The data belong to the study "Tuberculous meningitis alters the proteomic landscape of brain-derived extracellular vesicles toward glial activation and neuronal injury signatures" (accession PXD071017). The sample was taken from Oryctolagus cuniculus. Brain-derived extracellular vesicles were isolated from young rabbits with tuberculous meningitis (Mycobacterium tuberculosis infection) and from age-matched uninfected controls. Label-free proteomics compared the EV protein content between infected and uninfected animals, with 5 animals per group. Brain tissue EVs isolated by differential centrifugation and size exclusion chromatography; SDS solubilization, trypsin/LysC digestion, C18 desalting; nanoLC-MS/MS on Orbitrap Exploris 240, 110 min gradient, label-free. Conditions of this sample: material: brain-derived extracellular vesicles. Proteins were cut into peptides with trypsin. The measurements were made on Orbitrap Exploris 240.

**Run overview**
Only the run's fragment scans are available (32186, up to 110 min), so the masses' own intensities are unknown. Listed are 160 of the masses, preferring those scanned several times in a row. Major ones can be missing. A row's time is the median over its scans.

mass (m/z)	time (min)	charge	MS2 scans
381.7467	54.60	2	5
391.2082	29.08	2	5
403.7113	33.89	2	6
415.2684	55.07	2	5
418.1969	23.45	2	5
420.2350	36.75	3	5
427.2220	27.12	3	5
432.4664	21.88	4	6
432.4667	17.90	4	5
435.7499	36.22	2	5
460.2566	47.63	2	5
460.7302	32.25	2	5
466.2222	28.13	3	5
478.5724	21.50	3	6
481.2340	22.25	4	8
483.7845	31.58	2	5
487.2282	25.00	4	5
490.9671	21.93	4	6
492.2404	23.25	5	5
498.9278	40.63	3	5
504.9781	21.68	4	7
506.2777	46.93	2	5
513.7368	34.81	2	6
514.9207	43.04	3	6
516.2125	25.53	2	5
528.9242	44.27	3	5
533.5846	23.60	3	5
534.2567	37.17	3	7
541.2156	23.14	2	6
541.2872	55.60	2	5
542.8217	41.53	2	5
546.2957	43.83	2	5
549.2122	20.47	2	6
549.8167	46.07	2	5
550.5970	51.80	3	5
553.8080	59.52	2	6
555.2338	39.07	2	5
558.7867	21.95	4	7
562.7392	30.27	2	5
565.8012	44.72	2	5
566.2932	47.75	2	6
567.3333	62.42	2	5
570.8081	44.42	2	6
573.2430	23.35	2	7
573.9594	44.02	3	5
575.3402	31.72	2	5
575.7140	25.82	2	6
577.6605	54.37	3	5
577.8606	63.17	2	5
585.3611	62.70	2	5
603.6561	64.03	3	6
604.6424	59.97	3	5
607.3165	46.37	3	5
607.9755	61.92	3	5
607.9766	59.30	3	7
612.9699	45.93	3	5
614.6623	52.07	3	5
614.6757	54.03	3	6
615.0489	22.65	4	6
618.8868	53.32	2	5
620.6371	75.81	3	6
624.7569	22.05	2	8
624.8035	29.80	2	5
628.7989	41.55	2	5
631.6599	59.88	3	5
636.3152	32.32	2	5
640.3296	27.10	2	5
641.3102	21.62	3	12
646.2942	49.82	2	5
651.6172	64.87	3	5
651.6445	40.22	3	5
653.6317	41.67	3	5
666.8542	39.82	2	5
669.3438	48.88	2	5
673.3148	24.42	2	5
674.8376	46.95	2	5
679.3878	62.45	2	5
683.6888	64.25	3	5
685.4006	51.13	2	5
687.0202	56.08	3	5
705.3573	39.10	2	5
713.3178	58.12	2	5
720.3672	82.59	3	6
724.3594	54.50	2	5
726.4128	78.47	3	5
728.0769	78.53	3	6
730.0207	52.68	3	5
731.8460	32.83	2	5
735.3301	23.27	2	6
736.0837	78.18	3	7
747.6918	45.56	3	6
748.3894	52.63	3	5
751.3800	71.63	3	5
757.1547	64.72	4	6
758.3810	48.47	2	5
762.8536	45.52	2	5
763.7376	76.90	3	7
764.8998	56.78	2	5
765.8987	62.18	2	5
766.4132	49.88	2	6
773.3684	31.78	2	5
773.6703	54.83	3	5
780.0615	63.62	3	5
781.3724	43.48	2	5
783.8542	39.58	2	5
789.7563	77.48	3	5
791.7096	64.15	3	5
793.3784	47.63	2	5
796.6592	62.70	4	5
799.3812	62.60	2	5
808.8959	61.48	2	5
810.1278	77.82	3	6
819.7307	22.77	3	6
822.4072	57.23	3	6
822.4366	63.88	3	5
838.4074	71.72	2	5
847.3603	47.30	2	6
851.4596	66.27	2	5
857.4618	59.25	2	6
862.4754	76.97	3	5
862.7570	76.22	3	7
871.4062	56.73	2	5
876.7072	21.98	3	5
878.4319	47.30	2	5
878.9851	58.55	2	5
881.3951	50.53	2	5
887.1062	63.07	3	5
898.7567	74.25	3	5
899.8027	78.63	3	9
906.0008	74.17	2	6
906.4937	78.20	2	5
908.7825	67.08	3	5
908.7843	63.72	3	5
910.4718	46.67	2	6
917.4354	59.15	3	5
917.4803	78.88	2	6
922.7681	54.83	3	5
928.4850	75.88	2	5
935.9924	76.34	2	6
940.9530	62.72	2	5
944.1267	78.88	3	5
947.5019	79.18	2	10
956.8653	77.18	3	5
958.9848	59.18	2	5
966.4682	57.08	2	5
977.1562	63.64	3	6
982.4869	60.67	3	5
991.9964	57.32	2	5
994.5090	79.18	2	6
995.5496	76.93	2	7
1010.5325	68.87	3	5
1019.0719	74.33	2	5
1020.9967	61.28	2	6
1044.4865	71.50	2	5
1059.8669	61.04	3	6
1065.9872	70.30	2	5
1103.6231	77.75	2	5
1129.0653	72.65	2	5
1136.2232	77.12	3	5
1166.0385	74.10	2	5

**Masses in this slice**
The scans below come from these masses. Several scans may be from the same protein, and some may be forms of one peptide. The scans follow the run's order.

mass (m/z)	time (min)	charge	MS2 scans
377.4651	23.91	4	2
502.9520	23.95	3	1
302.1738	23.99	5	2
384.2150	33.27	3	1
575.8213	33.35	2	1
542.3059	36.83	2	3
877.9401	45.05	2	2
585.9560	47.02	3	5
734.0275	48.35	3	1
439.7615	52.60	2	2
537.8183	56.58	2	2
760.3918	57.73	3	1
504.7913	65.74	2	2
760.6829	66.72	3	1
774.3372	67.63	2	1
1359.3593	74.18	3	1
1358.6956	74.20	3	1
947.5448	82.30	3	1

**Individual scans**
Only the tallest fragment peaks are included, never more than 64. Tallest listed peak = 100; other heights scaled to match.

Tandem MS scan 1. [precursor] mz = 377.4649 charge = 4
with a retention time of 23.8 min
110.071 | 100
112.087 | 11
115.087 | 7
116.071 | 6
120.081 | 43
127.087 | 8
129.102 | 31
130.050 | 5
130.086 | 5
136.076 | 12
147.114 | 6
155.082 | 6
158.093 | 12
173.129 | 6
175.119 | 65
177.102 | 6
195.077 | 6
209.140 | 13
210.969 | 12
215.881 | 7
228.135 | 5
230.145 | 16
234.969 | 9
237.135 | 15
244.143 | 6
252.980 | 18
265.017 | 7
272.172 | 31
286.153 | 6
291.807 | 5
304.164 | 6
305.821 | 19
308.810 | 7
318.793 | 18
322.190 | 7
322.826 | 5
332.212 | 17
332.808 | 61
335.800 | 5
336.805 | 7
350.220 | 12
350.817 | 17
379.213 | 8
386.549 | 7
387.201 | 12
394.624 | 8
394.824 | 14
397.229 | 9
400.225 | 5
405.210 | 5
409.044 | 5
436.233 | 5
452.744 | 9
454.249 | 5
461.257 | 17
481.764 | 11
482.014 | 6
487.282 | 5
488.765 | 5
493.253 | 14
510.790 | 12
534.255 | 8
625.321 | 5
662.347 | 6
Fragment annotation:
ion	m/z
y1	175.119
y3	387.201
y6^2+	397.229
y7^2+	461.257
y8^2+	510.790
y9^3+	386.549
b2	237.135
b3	350.220
b4	487.282
b4^2+	244.143
b8^3+	322.190
y1-17	158.093
y5-18	662.347
y7-17^2+	452.744
b3-18	332.212
a2	209.140
int(QLH)	379.213
immonium H	110.071
immonium R-17	112.087
Assignment: HVLHVQLHRPDR - high, 99%
Source protein: Heterogeneous nuclear ribonucleoprotein L (HNRNPL, G1U3I5)

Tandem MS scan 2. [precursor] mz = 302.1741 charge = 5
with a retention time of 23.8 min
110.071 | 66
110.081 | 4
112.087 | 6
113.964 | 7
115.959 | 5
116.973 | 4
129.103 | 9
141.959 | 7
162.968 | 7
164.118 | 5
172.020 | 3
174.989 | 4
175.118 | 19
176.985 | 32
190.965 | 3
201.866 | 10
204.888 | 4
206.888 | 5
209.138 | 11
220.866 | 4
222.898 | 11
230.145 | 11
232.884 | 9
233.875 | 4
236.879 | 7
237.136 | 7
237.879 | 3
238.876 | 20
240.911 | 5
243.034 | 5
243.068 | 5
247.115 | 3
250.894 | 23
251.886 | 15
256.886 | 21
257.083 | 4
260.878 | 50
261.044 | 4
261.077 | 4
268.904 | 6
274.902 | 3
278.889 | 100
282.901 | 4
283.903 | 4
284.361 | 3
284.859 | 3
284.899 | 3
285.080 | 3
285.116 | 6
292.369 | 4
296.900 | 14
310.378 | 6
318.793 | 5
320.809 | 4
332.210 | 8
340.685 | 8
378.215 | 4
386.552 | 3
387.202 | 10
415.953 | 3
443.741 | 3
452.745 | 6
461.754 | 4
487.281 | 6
The same neutral mass as scan 1, in a different charge state and at about the same time. The peaks in common include scan 1's b2, b4, y1, y3 and y9^3+.
Fragment annotation:
ion	m/z
y1	175.118
y3	387.202
y5^2+	340.685
y9^3+	386.552
b2	237.136
b4	487.281
y7-17^2+	452.745
b3-18	332.210
immonium H	110.071
immonium R-17	112.087
Assignment: HVLHVQLHRPDR - high, 99%
Source protein: Heterogeneous nuclear ribonucleoprotein L (HNRNPL, G1U3I5)

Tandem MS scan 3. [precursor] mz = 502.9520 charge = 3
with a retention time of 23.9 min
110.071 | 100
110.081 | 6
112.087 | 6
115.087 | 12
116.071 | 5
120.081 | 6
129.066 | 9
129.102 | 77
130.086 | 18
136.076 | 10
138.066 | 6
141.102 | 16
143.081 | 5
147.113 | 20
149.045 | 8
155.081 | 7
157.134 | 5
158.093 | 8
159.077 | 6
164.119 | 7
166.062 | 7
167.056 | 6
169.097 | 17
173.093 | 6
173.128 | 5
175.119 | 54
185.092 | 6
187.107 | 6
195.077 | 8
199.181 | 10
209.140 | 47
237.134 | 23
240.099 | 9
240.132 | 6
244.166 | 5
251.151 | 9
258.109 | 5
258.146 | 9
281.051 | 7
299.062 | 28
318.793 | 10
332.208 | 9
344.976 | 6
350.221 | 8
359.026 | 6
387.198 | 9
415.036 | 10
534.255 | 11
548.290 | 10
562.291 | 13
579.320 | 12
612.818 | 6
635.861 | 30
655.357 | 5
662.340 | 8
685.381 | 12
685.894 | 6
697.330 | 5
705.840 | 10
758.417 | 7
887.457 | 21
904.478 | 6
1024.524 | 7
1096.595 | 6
The same neutral mass as scan 2, at another charge and at about the same time. Shared peaks include scan 2's b2, y1 and y3.
Fragment annotation:
ion	m/z
y1	175.119
y3	387.198
y9^2+	579.320
y10^2+	635.861
b2	237.134
b3	350.221
y1-17	158.093
y5-18	662.340
y7-17	904.478
b3-18	332.208
a2	209.140
immonium H	110.071
immonium R-17	112.087
Assignment: HVLHVQLHRPDR - fairly high, 90%
Source protein: Heterogeneous nuclear ribonucleoprotein L (HNRNPL, G1U3I5)

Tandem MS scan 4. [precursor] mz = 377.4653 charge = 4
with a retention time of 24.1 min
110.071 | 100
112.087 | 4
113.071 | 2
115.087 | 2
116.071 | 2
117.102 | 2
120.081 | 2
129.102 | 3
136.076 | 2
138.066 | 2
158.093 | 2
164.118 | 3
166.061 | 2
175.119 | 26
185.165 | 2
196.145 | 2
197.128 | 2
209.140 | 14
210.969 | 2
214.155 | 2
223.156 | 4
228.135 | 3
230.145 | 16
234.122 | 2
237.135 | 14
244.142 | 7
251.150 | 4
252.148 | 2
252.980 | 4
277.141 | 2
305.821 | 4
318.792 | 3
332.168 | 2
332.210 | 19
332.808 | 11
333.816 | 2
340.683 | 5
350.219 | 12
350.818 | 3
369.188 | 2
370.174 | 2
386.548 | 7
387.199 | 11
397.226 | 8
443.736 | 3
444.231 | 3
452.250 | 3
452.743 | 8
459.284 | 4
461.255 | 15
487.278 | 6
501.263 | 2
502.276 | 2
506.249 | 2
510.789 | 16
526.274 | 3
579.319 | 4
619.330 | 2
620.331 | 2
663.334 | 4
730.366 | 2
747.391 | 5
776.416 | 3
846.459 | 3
Same precursor as scan 1 and at about the same time. The peaks in common include that scan's b4, b4^2+, y1, y3, y6^2+, y7^2+, y8^2+ and y9^3+.
Fragment annotation:
ion	m/z
y1	175.119
y3	387.199
y5^2+	340.683
y6^2+	397.226
y7^2+	461.255
y8^2+	510.789
y9^2+	579.319
y9^3+	386.548
b2	237.135
b3	350.219
b4	487.278
b4^2+	244.142
y1-17	158.093
y3-18	369.188
y3-17	370.174
y4-17	526.274
y5-17	663.334
y5-17^2+	332.168
y6-17	776.416
y7-18^2+	452.250
y7-17^2+	452.743
y8-17^2+	502.276
b3-18	332.210
a2	209.140
a4	459.284
int(LH-28)	223.156
int(VQ)	228.135
int(LH)	251.150
int(HRPD)	506.249
immonium H	110.071
immonium R-17	112.087
Assignment: HVLHVQLHRPDR - high, 99%
Source protein: Heterogeneous nuclear ribonucleoprotein L (HNRNPL, G1U3I5)

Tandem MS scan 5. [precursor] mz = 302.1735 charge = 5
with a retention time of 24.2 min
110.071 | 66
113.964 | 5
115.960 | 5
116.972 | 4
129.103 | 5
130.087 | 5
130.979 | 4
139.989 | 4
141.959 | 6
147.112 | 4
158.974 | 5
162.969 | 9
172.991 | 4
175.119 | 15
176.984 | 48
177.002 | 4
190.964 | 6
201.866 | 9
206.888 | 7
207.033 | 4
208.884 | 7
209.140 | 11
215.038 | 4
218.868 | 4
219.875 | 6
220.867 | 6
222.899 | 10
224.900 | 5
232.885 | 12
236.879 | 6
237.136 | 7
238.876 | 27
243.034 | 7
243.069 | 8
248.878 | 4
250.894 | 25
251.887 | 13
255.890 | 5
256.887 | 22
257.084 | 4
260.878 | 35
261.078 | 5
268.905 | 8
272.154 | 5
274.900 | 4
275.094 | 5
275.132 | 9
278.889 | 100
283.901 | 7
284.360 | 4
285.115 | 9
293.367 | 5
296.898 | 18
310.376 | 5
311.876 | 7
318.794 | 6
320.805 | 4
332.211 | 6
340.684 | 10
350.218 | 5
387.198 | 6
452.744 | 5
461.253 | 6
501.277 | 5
The same neutral mass as scan 1, at another charge and at about the same time. The peaks in common include that scan's b2, b3, y1, y3 and y7^2+.
Fragment annotation:
ion	m/z
y1	175.119
y3	387.198
y4^2+	272.154
y5^2+	340.684
y7^2+	461.253
b2	237.136
b3	350.218
y7-17^2+	452.744
b3-18	332.211
a2	209.140
immonium H	110.071
Assignment: HVLHVQLHRPDR - high, 99%
Source protein: Heterogeneous nuclear ribonucleoprotein L (HNRNPL, G1U3I5)

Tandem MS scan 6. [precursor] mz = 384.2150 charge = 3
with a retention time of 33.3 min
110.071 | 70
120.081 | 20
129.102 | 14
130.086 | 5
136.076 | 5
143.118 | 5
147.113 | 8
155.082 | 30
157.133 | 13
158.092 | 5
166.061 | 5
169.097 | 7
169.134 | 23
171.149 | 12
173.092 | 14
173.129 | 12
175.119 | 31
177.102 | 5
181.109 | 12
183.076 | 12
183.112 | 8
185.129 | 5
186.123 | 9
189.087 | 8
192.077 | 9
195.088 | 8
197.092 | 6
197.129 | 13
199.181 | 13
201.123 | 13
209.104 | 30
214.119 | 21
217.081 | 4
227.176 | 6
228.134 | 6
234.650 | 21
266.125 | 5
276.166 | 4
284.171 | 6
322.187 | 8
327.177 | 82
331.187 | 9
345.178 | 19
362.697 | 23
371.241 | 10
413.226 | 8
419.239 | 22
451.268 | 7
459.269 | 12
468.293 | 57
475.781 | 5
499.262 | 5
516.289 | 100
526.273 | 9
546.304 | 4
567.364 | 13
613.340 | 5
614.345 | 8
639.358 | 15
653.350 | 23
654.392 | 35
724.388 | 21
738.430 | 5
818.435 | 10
Fragment annotation:
ion	m/z
y1	175.119
y4	459.269
y5	516.289
y6	653.350
y6^2+	327.177
y7	724.388
y7^2+	362.697
y8^2+	419.239
y9^2+	475.781
y1-17	158.092
y5-17	499.262
b2-18	183.076
a2	173.092
int(AL-28)	157.133
int(AH-28)	181.109
int(AL)	185.129
int(HG)	195.088
int(LL-28)	199.181
int(AH)	209.104
int(LL)	227.176
int(GLG)	228.134
int(AHG)	266.125
int(LAH)	322.187
immonium H	110.071
Assignment: EALLAHGLGNR - high, 99%
Source protein: Delta-aminolevulinic acid dehydratase (ALAD, G1U6B2)

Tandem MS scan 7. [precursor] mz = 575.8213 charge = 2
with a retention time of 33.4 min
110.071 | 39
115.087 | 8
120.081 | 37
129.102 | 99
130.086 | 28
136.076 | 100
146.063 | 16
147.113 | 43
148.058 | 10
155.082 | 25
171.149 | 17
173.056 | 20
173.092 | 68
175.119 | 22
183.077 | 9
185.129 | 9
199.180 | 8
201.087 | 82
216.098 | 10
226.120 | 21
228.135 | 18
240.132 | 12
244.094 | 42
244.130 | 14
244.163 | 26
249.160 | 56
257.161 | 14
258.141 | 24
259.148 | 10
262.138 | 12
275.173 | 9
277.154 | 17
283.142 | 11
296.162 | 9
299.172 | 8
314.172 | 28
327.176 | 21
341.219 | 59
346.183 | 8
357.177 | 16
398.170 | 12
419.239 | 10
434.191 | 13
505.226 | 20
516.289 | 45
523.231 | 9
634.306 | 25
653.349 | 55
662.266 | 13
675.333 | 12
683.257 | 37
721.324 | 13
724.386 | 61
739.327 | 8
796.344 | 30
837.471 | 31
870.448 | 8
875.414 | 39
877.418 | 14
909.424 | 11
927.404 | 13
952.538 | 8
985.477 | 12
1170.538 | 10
Same neutral mass as scan 6, at another charge and at about the same time. The peaks in common include scan 6's y1, y5, y6, y6^2+, y7 and y8^2+.
Fragment annotation:
ion	m/z
y1	175.119
y3	346.183
y5	516.289
y6	653.349
y6^2+	327.176
y7	724.386
y8	837.471
y8^2+	419.239
b2	201.087
b3	314.172
b2-18	183.077
b3-18	296.162
a2	173.092
int(GLG)	228.135
immonium H	110.071
Assignment: EALLAHGLGNR - high, 99%
Source protein: Delta-aminolevulinic acid dehydratase (ALAD, G1U6B2)
Probably mixed in: YLAEVAAGDDK [z=2] - y1 147.113, y2 262.138, b2 277.154, y4 434.191, y5 505.226, y7 675.333, y9 875.414

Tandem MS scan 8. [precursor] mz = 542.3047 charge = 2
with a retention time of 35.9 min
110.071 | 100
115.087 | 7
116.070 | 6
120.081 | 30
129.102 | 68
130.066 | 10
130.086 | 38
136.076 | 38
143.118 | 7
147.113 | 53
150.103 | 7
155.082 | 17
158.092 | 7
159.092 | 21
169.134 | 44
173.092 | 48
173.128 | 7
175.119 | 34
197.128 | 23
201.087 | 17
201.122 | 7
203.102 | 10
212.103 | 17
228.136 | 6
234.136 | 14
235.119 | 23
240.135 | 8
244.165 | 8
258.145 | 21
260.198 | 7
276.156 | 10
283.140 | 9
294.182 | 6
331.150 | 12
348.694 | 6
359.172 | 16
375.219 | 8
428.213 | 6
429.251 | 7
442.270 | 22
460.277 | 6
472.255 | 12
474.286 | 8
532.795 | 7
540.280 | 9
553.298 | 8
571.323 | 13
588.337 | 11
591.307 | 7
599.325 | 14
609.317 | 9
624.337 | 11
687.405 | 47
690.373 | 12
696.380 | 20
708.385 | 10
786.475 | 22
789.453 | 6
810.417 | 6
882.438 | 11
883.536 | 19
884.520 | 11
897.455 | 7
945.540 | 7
Fragment annotation:
ion	m/z
y1	147.113
y2	260.198
y4	460.277
y5	588.337
y6	687.405
y7	786.475
y8	883.536
y8^2+	442.270
b2	201.087
b6	624.337
y1-18	129.102
y1-17	130.086
a2	173.092
int(VQEA)	428.213
int(PVVQE)	553.298
Assignment: AEPVVQEALK - high, 99%
Source protein: Thioredoxin domain-containing protein 17 (TXNDC17, G1TBW1)

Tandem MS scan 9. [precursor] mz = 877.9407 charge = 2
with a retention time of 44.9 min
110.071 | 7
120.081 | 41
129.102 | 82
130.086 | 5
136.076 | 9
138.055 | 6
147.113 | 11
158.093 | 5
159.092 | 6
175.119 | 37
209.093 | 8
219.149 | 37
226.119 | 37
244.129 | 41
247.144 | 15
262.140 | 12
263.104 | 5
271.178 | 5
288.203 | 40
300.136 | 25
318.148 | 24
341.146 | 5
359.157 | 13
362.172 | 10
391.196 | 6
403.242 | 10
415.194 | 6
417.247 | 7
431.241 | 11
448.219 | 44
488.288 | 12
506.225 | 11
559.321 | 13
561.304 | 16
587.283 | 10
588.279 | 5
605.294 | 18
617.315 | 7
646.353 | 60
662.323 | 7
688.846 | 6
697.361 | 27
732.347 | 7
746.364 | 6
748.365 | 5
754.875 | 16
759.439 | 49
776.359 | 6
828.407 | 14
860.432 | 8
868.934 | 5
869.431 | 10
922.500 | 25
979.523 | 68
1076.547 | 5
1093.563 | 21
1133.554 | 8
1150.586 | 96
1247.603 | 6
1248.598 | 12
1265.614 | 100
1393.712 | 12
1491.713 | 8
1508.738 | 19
Fragment annotation:
ion	m/z
y1	175.119
y2	288.203
y3	417.247
y4	488.288
y5	559.321
y6	646.353
y7	759.439
y8	922.500
y9	979.523
y10	1093.563
y11	1150.586
y12	1265.614
y13	1393.712
y13^2+	697.361
y14	1508.738
y14^2+	754.875
y15^2+	828.407
b2	247.144
b3	362.172
b5	605.294
b7	776.359
y1-17	158.093
y2-17	271.178
y10-17	1076.547
y11-17	1133.554
y12-18	1247.603
y12-17	1248.598
y13-17^2+	688.846
y14-17	1491.713
y14-17^2+	746.364
b5-18	587.283
a2	219.149
a7	748.365
precursor-18^2+	868.934
precursor-17^2+	869.431
int(DK)	244.129
int(FD)	263.104
int(DKD)	359.157
int(FDK)	391.196
int(KDGN)	415.194
int(NGYI)	448.219
int(FDKD)	506.225
immonium F	120.081
immonium Y	136.076
Assignment: VFDKDGNGYISAAELR - high, 99%
Source protein: Calmodulin (CALM, P62160)

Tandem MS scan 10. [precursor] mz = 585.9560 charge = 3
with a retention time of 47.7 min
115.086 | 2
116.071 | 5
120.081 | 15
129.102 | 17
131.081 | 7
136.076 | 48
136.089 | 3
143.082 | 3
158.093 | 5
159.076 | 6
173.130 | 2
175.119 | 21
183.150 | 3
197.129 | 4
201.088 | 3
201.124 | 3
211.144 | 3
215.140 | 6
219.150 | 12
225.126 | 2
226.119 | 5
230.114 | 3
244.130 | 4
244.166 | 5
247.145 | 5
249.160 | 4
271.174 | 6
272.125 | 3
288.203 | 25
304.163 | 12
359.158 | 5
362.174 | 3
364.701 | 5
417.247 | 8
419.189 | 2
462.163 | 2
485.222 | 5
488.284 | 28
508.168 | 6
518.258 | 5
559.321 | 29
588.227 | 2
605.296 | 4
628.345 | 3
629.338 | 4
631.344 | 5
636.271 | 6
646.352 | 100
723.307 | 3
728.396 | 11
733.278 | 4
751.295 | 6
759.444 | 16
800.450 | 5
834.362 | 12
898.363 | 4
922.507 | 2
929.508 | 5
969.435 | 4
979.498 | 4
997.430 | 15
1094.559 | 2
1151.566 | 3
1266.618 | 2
Compared with scan 9, the neutral mass is about 0.98 Da heavier. The peaks in common include scan 9's y1, y2, y3, y4, y5, y6, y7 and y8. Shifted by that mass: scan 9's y10 to 1094.559, y11 to 1151.566, y12 to 1266.618.
Fragment annotation:
ion	m/z
y1	175.119
y2	288.203
y3	417.247
y4	488.284
y5	559.321
y6	646.352
y7	759.444
y8	922.507
y10	1094.559
y11	1151.566
y12	1266.618
b2	247.145
b3	362.174
b5	605.296
b8	834.362
b9	997.430
y1-17	158.093
y2-17	271.174
y6-18	628.345
y6-17	629.338
a2	219.150
a9	969.435
int(AA-28)	115.086
int(SA-28)	131.081
int(AA)	143.082
int(SA)	159.076
int(IS-28)	173.130
int(AE)	201.088
int(IS)	201.124
int(SAA)	230.114
int(DK)	244.130
int(AAE)	272.125
int(DKD)	359.158
immonium F	120.081
immonium Y	136.076
Assignment: VFDKDGN[Deamidated]GYISAAELR - fairly high, 95%
Source protein: Calmodulin (CALM, P62160)

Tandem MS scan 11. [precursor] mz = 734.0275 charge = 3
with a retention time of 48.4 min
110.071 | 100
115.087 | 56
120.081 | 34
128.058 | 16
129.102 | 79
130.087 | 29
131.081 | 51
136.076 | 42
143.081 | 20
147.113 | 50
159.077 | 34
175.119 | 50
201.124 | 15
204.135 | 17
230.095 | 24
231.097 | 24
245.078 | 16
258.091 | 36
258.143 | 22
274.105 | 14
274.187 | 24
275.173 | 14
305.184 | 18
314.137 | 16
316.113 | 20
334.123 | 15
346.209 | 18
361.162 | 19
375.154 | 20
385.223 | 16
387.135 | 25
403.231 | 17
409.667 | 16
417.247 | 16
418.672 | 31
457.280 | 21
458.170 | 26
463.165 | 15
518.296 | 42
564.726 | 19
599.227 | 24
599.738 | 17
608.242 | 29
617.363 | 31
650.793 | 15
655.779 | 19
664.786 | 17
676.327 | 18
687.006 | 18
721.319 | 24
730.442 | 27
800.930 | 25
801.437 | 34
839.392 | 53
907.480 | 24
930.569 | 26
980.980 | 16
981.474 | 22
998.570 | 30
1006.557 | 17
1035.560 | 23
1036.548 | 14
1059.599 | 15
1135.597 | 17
Fragment annotation:
ion	m/z
y1	147.113
y2	275.173
y3	346.209
y4	417.247
y5	518.296
y6	617.363
y7	730.442
y9	930.569
y10	1059.599
y15^2+	800.930
y18^2+	980.980
b2	143.081
y1-18	129.102
y1-17	130.087
y2-17	258.143
y9-17^2+	457.280
a2	115.087
int(PC[Carbamidomethyl]E)	387.135
int(APC[Carbamidomethyl]E)	458.170
immonium H	110.071
immonium Y	136.076
y15^2+ 13C	801.437
y18^2+ 13C	981.474
Assignment: AAPC[Carbamidomethyl]EAPGHSYESLLVTAAQK - high, 99%
Source protein: Heterogeneous nuclear ribonucleoprotein L (HNRNPL, G1U3I5)

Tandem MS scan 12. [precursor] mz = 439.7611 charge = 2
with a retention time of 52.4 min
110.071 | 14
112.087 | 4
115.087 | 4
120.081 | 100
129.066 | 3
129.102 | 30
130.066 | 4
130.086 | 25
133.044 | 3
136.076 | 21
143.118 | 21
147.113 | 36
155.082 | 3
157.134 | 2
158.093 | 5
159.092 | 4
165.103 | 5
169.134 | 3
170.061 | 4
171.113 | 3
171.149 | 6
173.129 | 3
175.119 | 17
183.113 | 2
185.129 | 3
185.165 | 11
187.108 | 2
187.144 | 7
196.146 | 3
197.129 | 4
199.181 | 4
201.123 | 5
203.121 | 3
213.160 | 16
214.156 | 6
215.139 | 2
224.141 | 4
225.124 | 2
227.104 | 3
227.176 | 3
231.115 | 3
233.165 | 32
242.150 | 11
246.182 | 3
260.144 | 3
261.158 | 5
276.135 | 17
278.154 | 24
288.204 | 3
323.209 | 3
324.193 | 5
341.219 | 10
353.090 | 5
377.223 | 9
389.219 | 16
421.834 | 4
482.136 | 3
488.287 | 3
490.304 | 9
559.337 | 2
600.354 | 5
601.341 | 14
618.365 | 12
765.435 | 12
Fragment annotation:
ion	m/z
y1	147.113
y2	278.154
y3	377.223
y4	490.304
y5	618.365
y6	765.435
b2	261.158
b3	389.219
y1-18	129.102
y1-17	130.086
y2-18	260.144
y5-17	601.341
a2	233.165
int(LV-28)	185.165
int(VM-28)	203.121
int(LV)	213.160
int(QL-28)	214.156
int(VM)	231.115
int(QL)	242.150
int(FQ)	276.135
int(QLV)	341.219
int(FQLV)	488.287
immonium F	120.081
Assignment: LFQLVMK - high, 99%
Source protein: WD repeat domain 47 (WDR47, G1SIT3)

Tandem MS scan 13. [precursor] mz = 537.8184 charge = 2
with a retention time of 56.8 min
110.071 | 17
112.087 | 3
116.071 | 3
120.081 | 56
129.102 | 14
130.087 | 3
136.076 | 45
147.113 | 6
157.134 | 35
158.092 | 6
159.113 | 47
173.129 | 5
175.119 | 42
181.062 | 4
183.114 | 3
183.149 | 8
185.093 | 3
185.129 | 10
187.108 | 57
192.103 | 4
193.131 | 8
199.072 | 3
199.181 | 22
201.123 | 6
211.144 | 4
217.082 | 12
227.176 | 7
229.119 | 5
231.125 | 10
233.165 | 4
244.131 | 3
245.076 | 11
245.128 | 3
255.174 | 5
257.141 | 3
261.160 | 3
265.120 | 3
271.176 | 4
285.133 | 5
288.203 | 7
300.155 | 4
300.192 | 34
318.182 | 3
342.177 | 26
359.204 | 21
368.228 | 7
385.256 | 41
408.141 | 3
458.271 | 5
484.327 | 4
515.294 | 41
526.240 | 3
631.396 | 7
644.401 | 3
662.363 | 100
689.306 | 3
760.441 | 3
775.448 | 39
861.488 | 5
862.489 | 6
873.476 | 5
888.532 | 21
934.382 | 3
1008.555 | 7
Fragment annotation:
ion	m/z
y1	175.119
y3	359.204
y4	458.271
y5	515.294
y6	662.363
y7	775.448
y8	888.532
b2	187.108
b3	300.192
y1-17	158.092
y2-17	245.128
y3-17	342.177
a2	159.113
int(PS)	185.093
int(LI-28)	199.181
int(LI)	227.176
int(IF-28)	233.165
int(IF)	261.160
int(IFG)	318.182
immonium R-17	112.087
immonium F	120.081
Assignment: SVLIFGVPSR - high, 99%
Source protein: Delta-aminolevulinic acid dehydratase (ALAD, G1U6B2)
Probably mixed in: ALDEYYDKHFTEFVPLR [z=4] - b2 185.129, y2 288.203, b3 300.155, y3 385.256, y4 484.327, y5 631.396, y6 760.441, y7 861.488, y8 1008.555

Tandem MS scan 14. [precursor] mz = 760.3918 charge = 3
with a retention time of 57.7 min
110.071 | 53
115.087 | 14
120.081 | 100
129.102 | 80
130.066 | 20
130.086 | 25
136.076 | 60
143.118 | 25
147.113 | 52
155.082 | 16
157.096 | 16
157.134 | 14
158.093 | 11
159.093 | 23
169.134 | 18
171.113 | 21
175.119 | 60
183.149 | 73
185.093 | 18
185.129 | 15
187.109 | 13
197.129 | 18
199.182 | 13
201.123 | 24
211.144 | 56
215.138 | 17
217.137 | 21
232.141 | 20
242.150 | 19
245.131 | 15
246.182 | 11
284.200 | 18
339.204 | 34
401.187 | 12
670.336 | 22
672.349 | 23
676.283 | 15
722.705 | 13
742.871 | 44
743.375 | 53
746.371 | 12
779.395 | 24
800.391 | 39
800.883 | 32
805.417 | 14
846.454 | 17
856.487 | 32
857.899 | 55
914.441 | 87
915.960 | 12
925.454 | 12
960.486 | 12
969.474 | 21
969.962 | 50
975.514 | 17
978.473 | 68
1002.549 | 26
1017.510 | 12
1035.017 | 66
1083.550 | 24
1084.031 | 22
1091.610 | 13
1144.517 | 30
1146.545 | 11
Fragment annotation:
ion	m/z
y1	175.119
y2	232.141
y6	676.283
y10	1144.517
y13^2+	742.871
y14^2+	800.391
y15^2+	857.899
y16^2+	914.441
y17^2+	978.473
y18^2+	1035.017
y19^2+	1083.550
b2	211.144
y1-17	158.093
y17-18^2+	969.474
y17-17^2+	969.962
a2	183.149
int(PLQ)	339.204
y13^2+ 13C	743.375
Assignment: LPLQLDDAIRPEIEGEEEGR - high, 99%
Source protein: Aspartate--tRNA ligase, cytoplasmic (DARS1, G1T846)

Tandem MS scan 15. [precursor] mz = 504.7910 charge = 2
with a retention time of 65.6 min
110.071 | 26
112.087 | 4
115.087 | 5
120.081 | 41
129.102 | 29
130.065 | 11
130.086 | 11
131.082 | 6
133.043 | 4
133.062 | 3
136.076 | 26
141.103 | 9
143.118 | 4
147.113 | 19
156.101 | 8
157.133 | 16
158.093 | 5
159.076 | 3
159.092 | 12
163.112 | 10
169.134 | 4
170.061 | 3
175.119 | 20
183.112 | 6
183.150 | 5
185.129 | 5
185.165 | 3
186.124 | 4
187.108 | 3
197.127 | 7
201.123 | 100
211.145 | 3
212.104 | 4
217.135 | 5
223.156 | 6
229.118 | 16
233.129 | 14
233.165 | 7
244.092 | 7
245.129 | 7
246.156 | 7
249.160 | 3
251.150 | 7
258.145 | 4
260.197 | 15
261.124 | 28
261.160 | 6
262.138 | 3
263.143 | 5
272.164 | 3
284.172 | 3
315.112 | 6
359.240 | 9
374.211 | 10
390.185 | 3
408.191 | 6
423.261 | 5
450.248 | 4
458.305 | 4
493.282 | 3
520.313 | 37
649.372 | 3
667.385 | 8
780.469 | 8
Fragment annotation:
ion	m/z
y1	147.113
y2	260.197
y3	423.261
y4	520.313
y5	667.385
y6	780.469
b2	229.118
y1-18	129.102
y1-17	130.086
a2	201.123
int(FP-28)	217.135
int(PY-28)	233.129
int(LF-28)	233.165
int(FP)	245.129
int(PY)	261.124
int(LF)	261.160
int(FPY)	408.191
immonium F	120.081
immonium Y	136.076
Assignment: DILFPYIK - high, 99%
Source protein: Enolase-phosphatase E1 (ENOPH1, G1T659)

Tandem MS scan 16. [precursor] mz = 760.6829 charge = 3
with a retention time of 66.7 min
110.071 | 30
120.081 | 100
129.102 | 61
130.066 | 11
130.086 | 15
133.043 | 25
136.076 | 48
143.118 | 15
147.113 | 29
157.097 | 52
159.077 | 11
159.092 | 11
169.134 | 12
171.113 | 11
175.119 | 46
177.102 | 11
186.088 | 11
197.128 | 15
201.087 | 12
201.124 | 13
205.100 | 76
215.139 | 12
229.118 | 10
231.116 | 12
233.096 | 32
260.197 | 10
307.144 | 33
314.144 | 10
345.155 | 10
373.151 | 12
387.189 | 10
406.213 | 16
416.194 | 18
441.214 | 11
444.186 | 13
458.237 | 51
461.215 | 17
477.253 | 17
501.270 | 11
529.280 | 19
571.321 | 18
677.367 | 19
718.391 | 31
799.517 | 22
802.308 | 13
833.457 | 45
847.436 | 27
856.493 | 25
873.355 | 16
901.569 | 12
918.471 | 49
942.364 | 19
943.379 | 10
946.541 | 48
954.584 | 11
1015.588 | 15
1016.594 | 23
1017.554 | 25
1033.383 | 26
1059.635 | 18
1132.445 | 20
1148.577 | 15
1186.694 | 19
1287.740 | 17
Fragment annotation:
ion	m/z
y1	175.119
y4	458.237
y5	571.321
y6	718.391
y7	847.436
y8	918.471
y10	1148.577
b7	873.355
b8	1033.383
b9	1132.445
y4-17	441.214
immonium H	110.071
immonium F	120.081
immonium C(cam)	133.043
Assignment: VHC[Carbamidomethyl]FEEAC[Carbamidomethyl]VMVAEFIPADR - high, 99%
Source protein: WD repeat domain 47 (WDR47, G1SIT3)
Probably mixed in: FGANAILGVSLAVC[Carbamidomethyl]K [z=2] - y1 147.113, y2 307.144, y3 406.213, b5 461.215, y4 477.253, y6 677.367, y8 833.457, y9 946.541

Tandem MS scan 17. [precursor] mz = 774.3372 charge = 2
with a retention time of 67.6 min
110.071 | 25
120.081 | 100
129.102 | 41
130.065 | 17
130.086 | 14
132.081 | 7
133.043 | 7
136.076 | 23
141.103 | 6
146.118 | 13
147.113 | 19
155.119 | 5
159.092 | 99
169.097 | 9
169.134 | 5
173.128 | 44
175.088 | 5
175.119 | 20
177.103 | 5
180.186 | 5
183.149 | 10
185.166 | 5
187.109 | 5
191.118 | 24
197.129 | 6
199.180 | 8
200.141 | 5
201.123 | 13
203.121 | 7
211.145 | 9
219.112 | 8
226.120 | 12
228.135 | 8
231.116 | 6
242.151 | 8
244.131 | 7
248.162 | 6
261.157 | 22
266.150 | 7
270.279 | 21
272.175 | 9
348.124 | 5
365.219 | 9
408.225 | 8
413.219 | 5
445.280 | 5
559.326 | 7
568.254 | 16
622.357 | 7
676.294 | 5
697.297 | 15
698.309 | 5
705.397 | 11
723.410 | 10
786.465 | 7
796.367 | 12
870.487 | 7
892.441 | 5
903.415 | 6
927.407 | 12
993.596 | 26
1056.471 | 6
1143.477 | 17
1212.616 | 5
Fragment annotation:
ion	m/z
y1	147.113
y2	261.157
y3	408.225
y4	568.254
y5	697.297
y6	796.367
y7	927.407
y9	1143.477
b2	219.112
y1-18	129.102
y1-17	130.086
y2-17	244.131
a2	191.118
int(MV-28)	203.121
int(MV)	231.116
int(SEM)	348.124
immonium F	120.081
immonium C(cam)	133.043
immonium W	159.092
Assignment: AFWSEMVEC[Carbamidomethyl]FNK - high, 99%
Source protein: Heterogeneous nuclear ribonucleoprotein L (HNRNPL, G1U3I5)

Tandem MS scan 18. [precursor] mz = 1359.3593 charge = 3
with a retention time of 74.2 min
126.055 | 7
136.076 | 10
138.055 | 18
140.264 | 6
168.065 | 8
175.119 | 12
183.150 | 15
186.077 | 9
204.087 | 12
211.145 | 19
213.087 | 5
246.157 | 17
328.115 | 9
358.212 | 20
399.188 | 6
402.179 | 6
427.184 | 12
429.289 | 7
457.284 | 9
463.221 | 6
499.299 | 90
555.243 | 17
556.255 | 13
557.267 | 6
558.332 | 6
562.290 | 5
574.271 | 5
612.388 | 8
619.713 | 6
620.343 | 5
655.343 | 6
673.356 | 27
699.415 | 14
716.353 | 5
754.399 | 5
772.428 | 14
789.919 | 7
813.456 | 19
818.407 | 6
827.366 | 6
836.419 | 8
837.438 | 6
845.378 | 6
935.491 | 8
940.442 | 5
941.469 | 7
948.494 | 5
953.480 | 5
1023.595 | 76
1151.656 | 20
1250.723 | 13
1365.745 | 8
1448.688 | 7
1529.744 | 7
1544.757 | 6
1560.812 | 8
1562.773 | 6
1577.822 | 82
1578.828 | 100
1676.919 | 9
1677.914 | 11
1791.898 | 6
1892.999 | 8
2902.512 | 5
Fragment annotation:
ion	m/z
y1	175.119
y2	246.157
y5	499.299
y6	612.388
y7	699.415
y8	813.456
y10	1023.595
y11	1151.656
y12	1250.723
y13	1365.745
y15	1577.822
y16	1676.919
y17	1791.898
y18	1892.999
b3	402.179
b5	574.271
b15	1562.773
y15-17	1560.812
b5-18	556.255
b8-18	845.378
b15-18	1544.757
int(PI-28)	183.150
int(PI)	211.145
int(PD)	213.087
int(PDD)	328.115
int(PIF)	358.212
int(DVPD)	427.184
int(PIFV)	457.284
int(FVTD)	463.221
int(PDDVQ)	555.243
int(PIFVT)	558.332
int(PIFVTD)	673.356
immonium Y	136.076
y15 13C	1578.828
y16 13C	1677.914
Assignment: SWQTASTTLSASN[Deamidated]LIYPIFVTDVPDDVQPINSLPGVAR at M+2 - fairly high, 85%; or SWQTASTTLSASNLIYPIFVTDVPDDVQPINSLPGVAR at M+3 - very low, 5%
Source protein: Delta-aminolevulinic acid dehydratase (ALAD, G1U6B2)

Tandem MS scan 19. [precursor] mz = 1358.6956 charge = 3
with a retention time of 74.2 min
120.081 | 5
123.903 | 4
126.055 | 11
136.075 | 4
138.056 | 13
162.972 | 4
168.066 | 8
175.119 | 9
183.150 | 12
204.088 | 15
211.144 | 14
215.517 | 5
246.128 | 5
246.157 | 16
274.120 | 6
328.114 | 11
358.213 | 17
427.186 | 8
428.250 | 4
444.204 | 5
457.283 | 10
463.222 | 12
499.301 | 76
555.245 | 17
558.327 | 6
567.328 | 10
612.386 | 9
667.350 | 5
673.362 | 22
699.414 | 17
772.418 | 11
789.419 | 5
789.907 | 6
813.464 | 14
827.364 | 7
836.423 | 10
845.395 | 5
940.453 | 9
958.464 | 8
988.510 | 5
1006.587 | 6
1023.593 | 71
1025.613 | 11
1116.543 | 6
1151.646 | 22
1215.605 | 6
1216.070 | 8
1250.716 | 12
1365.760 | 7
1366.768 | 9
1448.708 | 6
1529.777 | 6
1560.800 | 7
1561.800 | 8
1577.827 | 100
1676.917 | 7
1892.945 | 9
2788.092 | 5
Fragment annotation:
ion	m/z
y1	175.119
y2	246.157
y5	499.301
y6	612.386
y7	699.414
y8	813.464
y10	1023.593
y11	1151.646
y12	1250.716
y13	1365.760
y15	1577.827
y15^2+	789.419
y16	1676.917
y18	1892.945
b2	274.120
b14	1448.708
b15	1561.800
y10-17	1006.587
y11-18^2+	567.328
y15-17	1560.800
b8-18	845.395
b9-18	958.464
b11-18	1116.543
a2	246.128
int(PI-28)	183.150
int(PI)	211.144
int(PDD)	328.114
int(PIF)	358.213
int(DVPD)	427.186
int(SNLI)	428.250
int(PIFV)	457.283
int(FVTD)	463.222
int(PDDVQ)	555.245
int(PIFVT)	558.327
int(PIFVTD)	673.362
immonium F	120.081
immonium Y	136.075
y13 13C	1366.768
Assignment: SWQTASTTLSASNLIYPIFVTDVPDDVQPINSLPGVAR at M+1 - fairly high, 90%
Source protein: Delta-aminolevulinic acid dehydratase (ALAD, G1U6B2)

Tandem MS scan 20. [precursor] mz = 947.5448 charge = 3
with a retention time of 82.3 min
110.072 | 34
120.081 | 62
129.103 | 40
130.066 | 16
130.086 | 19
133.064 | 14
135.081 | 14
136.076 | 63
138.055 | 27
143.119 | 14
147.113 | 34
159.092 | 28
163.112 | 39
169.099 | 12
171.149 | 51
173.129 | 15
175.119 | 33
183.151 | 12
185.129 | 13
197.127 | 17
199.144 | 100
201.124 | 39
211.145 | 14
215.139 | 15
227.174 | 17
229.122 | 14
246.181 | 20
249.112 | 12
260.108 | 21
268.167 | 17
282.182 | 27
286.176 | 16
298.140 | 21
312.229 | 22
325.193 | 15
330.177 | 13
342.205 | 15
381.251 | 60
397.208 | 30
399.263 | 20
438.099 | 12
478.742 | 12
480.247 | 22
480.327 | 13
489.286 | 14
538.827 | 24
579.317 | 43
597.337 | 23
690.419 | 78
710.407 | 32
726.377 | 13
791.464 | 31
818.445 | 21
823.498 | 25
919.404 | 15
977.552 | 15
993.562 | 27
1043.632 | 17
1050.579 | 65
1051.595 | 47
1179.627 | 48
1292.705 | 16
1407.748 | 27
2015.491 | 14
Fragment annotation:
ion	m/z
y1	147.113
y2	246.181
y3^2+	197.127
y6	690.419
y7	791.464
y9	993.562
y10	1050.579
y11	1179.627
y12	1292.705
y13	1407.748
b2	199.144
b3	312.229
b4	399.263
y1-18	129.103
y1-17	130.086
b4-18	381.251
b5-18	480.327
b10-18	977.552
a2	171.149
int(PA)	169.099
int(LS-28)	173.129
int(PI-28)	183.151
int(LS)	201.124
int(PI)	211.145
int(IL)	227.174
int(VPA)	268.167
int(PAE)	298.140
int(LLD)	342.205
int(VPAE)	397.208
immonium F	120.081
Assignment: VVLSVPAEVTVILLDIEGTTTPISFVK - high, 99%
Source protein: Enolase-phosphatase E1 (ENOPH1, G1T659)

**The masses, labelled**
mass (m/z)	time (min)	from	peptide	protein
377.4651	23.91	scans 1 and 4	HVLHVQLHRPDR	HNRNPL
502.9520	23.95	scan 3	HVLHVQLHRPDR	HNRNPL
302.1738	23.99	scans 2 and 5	HVLHVQLHRPDR	HNRNPL
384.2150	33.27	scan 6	EALLAHGLGNR	ALAD
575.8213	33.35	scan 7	EALLAHGLGNR	ALAD
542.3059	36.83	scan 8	AEPVVQEALK	TXNDC17
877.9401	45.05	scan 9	VFDKDGNGYISAAELR	CALM
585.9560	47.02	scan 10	VFDKDGN[Deamidated]GYISAAELR	CALM
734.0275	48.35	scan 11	AAPC[Carbamidomethyl]EAPGHSYESLLVTAAQK	HNRNPL
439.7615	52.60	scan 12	LFQLVMK	WDR47
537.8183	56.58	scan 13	SVLIFGVPSR	ALAD
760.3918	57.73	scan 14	LPLQLDDAIRPEIEGEEEGR	DARS1
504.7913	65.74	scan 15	DILFPYIK	ENOPH1
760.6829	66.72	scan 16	VHC[Carbamidomethyl]FEEAC[Carbamidomethyl]VMVAEFIPADR	WDR47
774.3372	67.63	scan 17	AFWSEMVEC[Carbamidomethyl]FNK	HNRNPL
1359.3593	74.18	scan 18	SWQTASTTLSASN[Deamidated]LIYPIFVTDVPDDVQPINSLPGVAR at M+2	ALAD
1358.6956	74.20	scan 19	SWQTASTTLSASNLIYPIFVTDVPDDVQPINSLPGVAR at M+1	ALAD
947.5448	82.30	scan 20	VVLSVPAEVTVILLDIEGTTTPISFVK	ENOPH1

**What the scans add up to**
- Scans 1, 2, 3, 4, 5, 11 and 17: 3 peptides of Heterogeneous nuclear ribonucleoprotein L (HNRNPL, G1U3I5). These scans cover residues 595-627 and 634-645 of its 763 residues.
- Scans 6, 7, 13, 18 and 19: 3 peptides of Delta-aminolevulinic acid dehydratase (ALAD, G1U6B2). These scans cover residues 18-55, 75-84 and 180-190 of its 330 residues.
- Scans 12 and 16: 2 peptides of WD repeat domain 47 (WDR47, G1SIT3). These scans cover residues 169-187 and 201-207 of its 927 residues.
- Scans 15 and 20: 2 peptides of Enolase-phosphatase E1 (ENOPH1, G1T659). These scans cover residues 2-36 of its 261 residues.